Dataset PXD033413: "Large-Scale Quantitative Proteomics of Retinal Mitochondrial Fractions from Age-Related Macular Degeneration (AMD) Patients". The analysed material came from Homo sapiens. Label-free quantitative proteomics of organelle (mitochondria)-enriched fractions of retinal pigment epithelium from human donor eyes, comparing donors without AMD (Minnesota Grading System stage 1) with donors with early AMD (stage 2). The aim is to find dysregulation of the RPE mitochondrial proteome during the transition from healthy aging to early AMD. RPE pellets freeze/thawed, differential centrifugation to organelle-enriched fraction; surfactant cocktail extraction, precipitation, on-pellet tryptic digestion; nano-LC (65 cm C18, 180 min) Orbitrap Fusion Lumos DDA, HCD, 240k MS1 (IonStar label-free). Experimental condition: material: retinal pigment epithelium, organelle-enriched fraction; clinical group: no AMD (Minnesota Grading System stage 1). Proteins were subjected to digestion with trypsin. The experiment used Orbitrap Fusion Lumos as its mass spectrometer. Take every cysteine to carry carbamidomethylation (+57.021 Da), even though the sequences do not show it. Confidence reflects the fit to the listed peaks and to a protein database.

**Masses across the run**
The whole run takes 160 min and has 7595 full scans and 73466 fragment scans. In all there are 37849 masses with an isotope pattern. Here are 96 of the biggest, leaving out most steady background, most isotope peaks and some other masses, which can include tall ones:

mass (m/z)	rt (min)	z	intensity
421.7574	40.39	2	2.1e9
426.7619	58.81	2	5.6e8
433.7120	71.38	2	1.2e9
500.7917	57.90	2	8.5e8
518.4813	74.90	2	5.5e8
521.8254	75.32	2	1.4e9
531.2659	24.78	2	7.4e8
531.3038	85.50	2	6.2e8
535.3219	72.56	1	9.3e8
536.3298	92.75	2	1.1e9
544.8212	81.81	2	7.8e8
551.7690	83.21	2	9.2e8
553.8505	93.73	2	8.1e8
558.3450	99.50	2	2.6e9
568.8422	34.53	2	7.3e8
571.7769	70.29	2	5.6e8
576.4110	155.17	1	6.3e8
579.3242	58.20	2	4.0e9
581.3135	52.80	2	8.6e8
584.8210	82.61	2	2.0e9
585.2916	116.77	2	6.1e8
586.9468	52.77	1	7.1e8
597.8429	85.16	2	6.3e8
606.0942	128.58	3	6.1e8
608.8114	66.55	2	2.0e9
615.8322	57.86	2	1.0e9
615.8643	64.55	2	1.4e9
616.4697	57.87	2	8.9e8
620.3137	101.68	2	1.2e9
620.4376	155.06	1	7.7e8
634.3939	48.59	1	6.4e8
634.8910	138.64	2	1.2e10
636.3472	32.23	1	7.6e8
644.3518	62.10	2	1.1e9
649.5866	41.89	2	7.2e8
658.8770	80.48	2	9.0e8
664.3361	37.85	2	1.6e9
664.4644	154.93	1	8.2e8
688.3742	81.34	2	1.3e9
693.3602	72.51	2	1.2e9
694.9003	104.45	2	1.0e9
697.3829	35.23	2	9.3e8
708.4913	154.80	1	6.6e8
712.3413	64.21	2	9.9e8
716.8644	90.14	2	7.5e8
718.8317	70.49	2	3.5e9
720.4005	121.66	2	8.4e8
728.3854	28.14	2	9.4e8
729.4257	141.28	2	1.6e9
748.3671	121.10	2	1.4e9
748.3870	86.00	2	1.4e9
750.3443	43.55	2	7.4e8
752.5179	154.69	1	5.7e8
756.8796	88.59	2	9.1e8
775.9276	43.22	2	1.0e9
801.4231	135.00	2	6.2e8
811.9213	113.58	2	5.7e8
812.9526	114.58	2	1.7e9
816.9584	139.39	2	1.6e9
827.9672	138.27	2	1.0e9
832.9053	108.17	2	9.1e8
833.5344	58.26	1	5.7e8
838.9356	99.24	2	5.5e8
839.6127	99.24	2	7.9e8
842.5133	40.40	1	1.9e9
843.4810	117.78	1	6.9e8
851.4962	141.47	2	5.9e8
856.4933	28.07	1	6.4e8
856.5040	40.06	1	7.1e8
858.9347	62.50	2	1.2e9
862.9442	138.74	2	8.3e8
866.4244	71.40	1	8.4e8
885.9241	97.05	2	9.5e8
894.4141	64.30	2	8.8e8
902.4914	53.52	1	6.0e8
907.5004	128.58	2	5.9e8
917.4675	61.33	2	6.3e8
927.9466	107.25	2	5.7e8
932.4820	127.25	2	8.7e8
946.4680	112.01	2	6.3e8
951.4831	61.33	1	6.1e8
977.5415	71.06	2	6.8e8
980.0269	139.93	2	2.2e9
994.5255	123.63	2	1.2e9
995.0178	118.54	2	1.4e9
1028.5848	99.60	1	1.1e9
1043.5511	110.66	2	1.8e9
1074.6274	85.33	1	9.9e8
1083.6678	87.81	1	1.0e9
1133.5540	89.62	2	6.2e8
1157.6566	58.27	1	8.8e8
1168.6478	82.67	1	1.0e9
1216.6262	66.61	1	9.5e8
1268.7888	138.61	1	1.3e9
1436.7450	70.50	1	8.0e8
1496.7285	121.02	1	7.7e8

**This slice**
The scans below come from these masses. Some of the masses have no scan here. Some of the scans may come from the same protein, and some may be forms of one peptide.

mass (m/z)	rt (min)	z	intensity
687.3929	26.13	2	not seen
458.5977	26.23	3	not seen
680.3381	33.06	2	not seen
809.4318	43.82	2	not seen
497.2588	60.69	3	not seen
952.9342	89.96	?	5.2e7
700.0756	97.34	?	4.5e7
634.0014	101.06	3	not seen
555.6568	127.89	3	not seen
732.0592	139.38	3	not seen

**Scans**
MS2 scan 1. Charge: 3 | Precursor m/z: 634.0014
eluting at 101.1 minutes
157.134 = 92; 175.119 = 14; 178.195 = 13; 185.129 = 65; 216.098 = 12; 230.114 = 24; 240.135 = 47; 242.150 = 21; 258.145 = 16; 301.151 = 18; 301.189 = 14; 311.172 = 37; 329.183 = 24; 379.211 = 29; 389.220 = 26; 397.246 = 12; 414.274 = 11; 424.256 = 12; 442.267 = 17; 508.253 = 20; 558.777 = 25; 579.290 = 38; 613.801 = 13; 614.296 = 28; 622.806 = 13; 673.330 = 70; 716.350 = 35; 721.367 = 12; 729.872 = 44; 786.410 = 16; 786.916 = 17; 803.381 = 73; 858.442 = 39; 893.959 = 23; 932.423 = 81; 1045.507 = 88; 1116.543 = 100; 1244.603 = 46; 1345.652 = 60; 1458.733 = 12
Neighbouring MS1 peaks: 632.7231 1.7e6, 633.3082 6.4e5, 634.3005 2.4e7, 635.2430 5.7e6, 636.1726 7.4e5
Marked peaks: {"a2": 157.134, "y1": 175.119, "b2": 185.129, "int AGS": 216.098, "int TQ": 230.114, "int GSL-H2O": 240.135, "b3": 242.150, "int GSL": 258.145, "int TQA": 301.151, "a4": 301.189, "b4-H2O": 311.172, "b4": 329.183, "y3": 379.211, "a5": 414.274, "b5-H2O": 424.256, "b5": 442.267, "y4": 508.253, "y10++": 558.777, "y5": 579.290, "y11-H2O++": 613.801, "y11-NH3++": 614.296, "y11++": 622.806, "y12++": 673.330, "y6": 716.350, "y13++": 729.872, "y14++": 786.410, "y14++ iso1": 786.916, "y7": 803.381, "y16++": 858.442, "y17++": 893.959, "y8": 932.423, "y9": 1045.507, "y10": 1116.543, "y11": 1244.603, "y12": 1345.652, "y13": 1458.733}
Sequence: LAGSLLTQALESHAEGFR (0.99)
From: Mannosyl-oligosaccharide glucosidase (MOGS, Q13724)

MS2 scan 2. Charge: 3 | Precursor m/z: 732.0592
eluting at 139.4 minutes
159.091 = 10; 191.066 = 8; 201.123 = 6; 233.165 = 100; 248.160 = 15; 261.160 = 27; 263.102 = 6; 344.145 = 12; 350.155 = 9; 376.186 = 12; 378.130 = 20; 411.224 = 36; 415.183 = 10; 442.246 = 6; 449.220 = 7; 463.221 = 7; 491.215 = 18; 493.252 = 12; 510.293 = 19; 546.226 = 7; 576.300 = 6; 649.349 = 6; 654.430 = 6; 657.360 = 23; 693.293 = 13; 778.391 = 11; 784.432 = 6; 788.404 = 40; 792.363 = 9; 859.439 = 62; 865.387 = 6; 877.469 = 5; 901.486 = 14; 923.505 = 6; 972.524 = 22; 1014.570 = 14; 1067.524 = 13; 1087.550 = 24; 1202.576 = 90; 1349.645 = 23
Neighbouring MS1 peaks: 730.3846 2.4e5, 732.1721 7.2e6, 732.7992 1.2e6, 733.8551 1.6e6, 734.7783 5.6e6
Marked peaks: {"y2": 191.066, "b9-H2O++": 442.246, "b5": 493.252, "b8": 788.404, "b9": 901.486, "b10": 1014.570, "y10": 1067.524}
Sequence: AVHANPPTLLLPVAHMLEVGD (0.90)
From: Mannosyl-oligosaccharide glucosidase (MOGS, Q13724)

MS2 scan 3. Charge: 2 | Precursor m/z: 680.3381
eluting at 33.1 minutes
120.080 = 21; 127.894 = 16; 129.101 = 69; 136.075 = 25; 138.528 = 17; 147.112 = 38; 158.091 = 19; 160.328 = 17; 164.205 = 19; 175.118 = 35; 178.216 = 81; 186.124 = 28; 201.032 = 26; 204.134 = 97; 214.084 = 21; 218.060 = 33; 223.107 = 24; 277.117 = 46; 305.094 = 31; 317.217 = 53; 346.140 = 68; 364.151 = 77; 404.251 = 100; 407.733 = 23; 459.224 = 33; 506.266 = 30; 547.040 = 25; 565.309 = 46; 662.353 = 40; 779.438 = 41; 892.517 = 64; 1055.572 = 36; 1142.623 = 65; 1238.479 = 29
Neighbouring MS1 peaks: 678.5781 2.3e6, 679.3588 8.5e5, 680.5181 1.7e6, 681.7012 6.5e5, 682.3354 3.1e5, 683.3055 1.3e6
Marked peaks: {"y1-H2O": 129.101, "Imm-Y": 136.075, "y1": 147.112, "b2": 218.060, "b3": 305.094, "y6": 779.438, "y7": 892.517, "y8": 1055.572, "y9": 1142.623}
Sequence: GCSYLLNNYKK (0.99)
From: Dol-P-Man:Man(7)GlcNAc(2)-PP-Dol alpha-1,6-mannosyltransferase (ALG12, Q9BV10)

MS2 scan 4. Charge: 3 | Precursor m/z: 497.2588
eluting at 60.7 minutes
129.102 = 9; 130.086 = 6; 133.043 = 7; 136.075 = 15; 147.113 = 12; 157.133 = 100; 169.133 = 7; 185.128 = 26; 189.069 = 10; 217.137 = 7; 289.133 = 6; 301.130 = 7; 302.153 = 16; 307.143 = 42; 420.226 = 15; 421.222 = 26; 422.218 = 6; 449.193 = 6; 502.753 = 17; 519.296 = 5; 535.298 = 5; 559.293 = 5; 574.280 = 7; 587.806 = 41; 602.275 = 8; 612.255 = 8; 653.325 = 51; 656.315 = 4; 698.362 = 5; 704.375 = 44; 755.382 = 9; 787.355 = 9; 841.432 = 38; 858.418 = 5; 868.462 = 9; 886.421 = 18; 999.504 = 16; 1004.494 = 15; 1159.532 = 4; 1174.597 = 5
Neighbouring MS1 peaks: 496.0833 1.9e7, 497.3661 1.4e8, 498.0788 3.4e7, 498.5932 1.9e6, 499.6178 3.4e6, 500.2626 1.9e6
Marked peaks: {"y1-H2O": 129.102, "y1-NH3": 130.086, "Imm-C(cam)": 133.043, "Imm-Y": 136.075, "y1": 147.113, "a2": 157.133, "b2": 185.128, "int MG": 189.069, "y2-H2O": 289.133, "int YH": 301.130, "int LMG": 302.153, "y2": 307.143, "y3": 420.226, "y7++": 421.222, "y8++": 502.753, "y4": 519.296, "y9++": 559.293, "y10++": 587.806, "y11++": 653.325, "y6": 704.375, "y7": 841.432, "y8": 1004.494, "y10": 1174.597}
Sequence: ALMGLYHGQVLCK (0.99)
From: Trifunctional enzyme subunit alpha, mitochondrial (HADHA, P40939)

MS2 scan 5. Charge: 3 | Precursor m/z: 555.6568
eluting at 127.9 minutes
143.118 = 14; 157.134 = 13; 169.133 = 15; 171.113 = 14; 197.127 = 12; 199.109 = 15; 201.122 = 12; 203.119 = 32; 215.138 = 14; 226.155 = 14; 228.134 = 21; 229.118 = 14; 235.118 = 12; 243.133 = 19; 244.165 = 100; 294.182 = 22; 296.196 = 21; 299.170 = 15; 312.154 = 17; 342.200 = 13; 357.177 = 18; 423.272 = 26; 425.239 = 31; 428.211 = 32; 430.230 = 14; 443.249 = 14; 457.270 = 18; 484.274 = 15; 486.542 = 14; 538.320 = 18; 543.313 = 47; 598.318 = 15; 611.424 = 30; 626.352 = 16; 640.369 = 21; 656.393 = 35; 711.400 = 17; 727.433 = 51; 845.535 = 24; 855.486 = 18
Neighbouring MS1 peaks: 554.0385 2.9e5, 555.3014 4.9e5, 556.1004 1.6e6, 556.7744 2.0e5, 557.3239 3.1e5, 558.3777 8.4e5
Marked peaks: {"int VA-CO": 143.118, "int VA": 171.113, "y2-H2O": 226.155, "b2": 228.134, "y2": 244.165, "int AVQ": 299.170, "b3": 357.177, "b4": 428.211, "y4": 430.230, "y5": 543.313, "b6": 640.369, "y6": 656.393, "b7": 711.400, "y7": 727.433, "y8": 855.486}
Sequence: INEAIVAVQAIIADPK (0.99)
From: RNA transcription, translation and transport factor protein (RTRAF, Q9Y224)

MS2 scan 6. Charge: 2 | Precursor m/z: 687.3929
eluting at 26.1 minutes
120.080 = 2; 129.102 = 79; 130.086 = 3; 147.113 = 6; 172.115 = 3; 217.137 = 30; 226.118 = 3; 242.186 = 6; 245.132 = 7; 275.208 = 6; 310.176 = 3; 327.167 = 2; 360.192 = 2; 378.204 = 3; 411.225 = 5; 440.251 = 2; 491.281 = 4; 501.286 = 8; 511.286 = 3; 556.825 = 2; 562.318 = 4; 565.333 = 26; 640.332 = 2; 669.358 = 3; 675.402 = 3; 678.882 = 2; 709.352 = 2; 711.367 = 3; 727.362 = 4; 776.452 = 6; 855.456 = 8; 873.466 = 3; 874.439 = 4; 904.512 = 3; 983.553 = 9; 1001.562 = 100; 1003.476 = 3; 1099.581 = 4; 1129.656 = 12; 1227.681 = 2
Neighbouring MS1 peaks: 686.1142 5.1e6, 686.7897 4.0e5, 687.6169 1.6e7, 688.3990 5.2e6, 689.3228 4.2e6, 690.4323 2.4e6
Marked peaks: {"y1-H2O": 129.102, "y1-NH3": 130.086, "y1": 147.113, "a2": 217.137, "int PQ": 226.118, "int IK": 242.186, "b2": 245.132, "y2": 275.208, "int PQT": 327.167, "int PQTL": 440.251, "y4": 491.281, "y9++": 501.286, "int PQTLA": 511.286, "y5": 562.318, "y10++": 565.333, "y6": 675.402, "precursor-NH3++": 678.882, "y7": 776.452, "y8": 904.512, "y9-H2O": 983.553, "y9": 1001.562, "b10": 1099.581, "y10": 1129.656, "b11": 1227.681}
Sequence: MIKPQTLASEKK (0.99)
From: Peroxiredoxin-like 2A (PRXL2A, Q9BRX8)

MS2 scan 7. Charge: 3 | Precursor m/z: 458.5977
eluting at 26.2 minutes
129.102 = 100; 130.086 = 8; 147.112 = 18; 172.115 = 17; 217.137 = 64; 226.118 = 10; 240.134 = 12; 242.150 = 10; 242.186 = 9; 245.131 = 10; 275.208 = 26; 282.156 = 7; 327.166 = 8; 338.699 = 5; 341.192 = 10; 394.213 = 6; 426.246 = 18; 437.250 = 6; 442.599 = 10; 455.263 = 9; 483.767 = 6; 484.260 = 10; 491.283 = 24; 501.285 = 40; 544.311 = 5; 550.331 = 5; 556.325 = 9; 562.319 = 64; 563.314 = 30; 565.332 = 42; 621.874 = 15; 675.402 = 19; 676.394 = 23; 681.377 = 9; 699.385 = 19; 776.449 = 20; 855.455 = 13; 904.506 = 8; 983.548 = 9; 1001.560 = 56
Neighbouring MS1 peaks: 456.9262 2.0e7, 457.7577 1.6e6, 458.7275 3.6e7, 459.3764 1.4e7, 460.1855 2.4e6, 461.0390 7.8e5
Same neutral mass as scan 6, at another charge and at about the same time. Shared peaks include scan 6's y4, y5, y6, y7, y8, y9, y9++ and y10++.
Marked peaks: {"y1-H2O": 129.102, "y1-NH3": 130.086, "y1": 147.112, "a2": 217.137, "int PQ": 226.118, "int IK": 242.186, "b2": 245.131, "y2": 275.208, "int PQT": 327.166, "b6-H2O++": 341.192, "int KPQT": 455.263, "y4": 491.283, "y9++": 501.285, "y5-H2O": 544.311, "y10-H2O++": 556.325, "y5": 562.319, "y10++": 565.332, "y11++": 621.874, "y6": 675.402, "b6-H2O": 681.377, "b6": 699.385, "y7": 776.449, "y8": 904.506, "y9-H2O": 983.548, "y9": 1001.560}
Sequence: MIKPQTLASEKK (0.99)
From: Peroxiredoxin-like 2A (PRXL2A, Q9BRX8)

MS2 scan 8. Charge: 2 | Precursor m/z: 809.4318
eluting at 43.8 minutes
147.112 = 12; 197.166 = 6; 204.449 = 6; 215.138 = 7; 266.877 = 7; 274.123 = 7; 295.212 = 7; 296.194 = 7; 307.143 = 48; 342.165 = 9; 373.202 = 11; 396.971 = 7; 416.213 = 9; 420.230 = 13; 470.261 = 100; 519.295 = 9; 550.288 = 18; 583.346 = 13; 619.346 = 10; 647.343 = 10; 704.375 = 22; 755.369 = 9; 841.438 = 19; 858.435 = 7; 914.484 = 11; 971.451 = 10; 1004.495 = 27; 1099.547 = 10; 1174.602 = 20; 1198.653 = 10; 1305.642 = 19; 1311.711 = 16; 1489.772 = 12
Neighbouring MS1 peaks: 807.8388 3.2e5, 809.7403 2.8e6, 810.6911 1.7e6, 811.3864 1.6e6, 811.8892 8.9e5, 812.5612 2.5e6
Against scan 4, the neutral mass is about 128.09 Da heavier. The peaks in common include scan 4's y1, y2, y3, y4, y6, y7, y8 and y10.
Marked peaks: {"y1": 147.112, "int LC": 274.123, "b3-H2O": 295.212, "b3-NH3": 296.194, "y2": 307.143, "y3": 420.230, "y4": 519.295, "b10++": 550.288, "y5": 647.343, "y6": 704.375, "y7": 841.438, "b8": 914.484, "y8": 1004.495, "y10": 1174.602, "b11": 1198.653, "y11": 1305.642, "b12": 1311.711, "y13": 1489.772}
Sequence: KALMGLYHGQVLCK (0.99)
From: Trifunctional enzyme subunit alpha, mitochondrial (HADHA, P40939)

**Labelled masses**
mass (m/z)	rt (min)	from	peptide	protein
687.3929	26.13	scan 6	MIKPQTLASEKK	PRXL2A
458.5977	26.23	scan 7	MIKPQTLASEKK	PRXL2A
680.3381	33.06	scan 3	GCSYLLNNYKK	ALG12
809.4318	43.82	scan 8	KALMGLYHGQVLCK	HADHA
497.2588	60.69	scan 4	ALMGLYHGQVLCK	HADHA
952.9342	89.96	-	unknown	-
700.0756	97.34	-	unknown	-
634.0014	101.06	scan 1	LAGSLLTQALESHAEGFR	MOGS
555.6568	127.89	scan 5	INEAIVAVQAIIADPK	RTRAF
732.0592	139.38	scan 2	AVHANPPTLLLPVAHMLEVGD	MOGS

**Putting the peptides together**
- Scans 1 and 2: 2 peptides of Mannosyl-oligosaccharide glucosidase (MOGS, Q13724). These scans cover residues 352-369 and 507-527 of its 837 residues.
- Scans 4 and 8: 2 peptides of Trifunctional enzyme subunit alpha, mitochondrial (HADHA, P40939). These scans cover residues 337-350 of its 763 residues.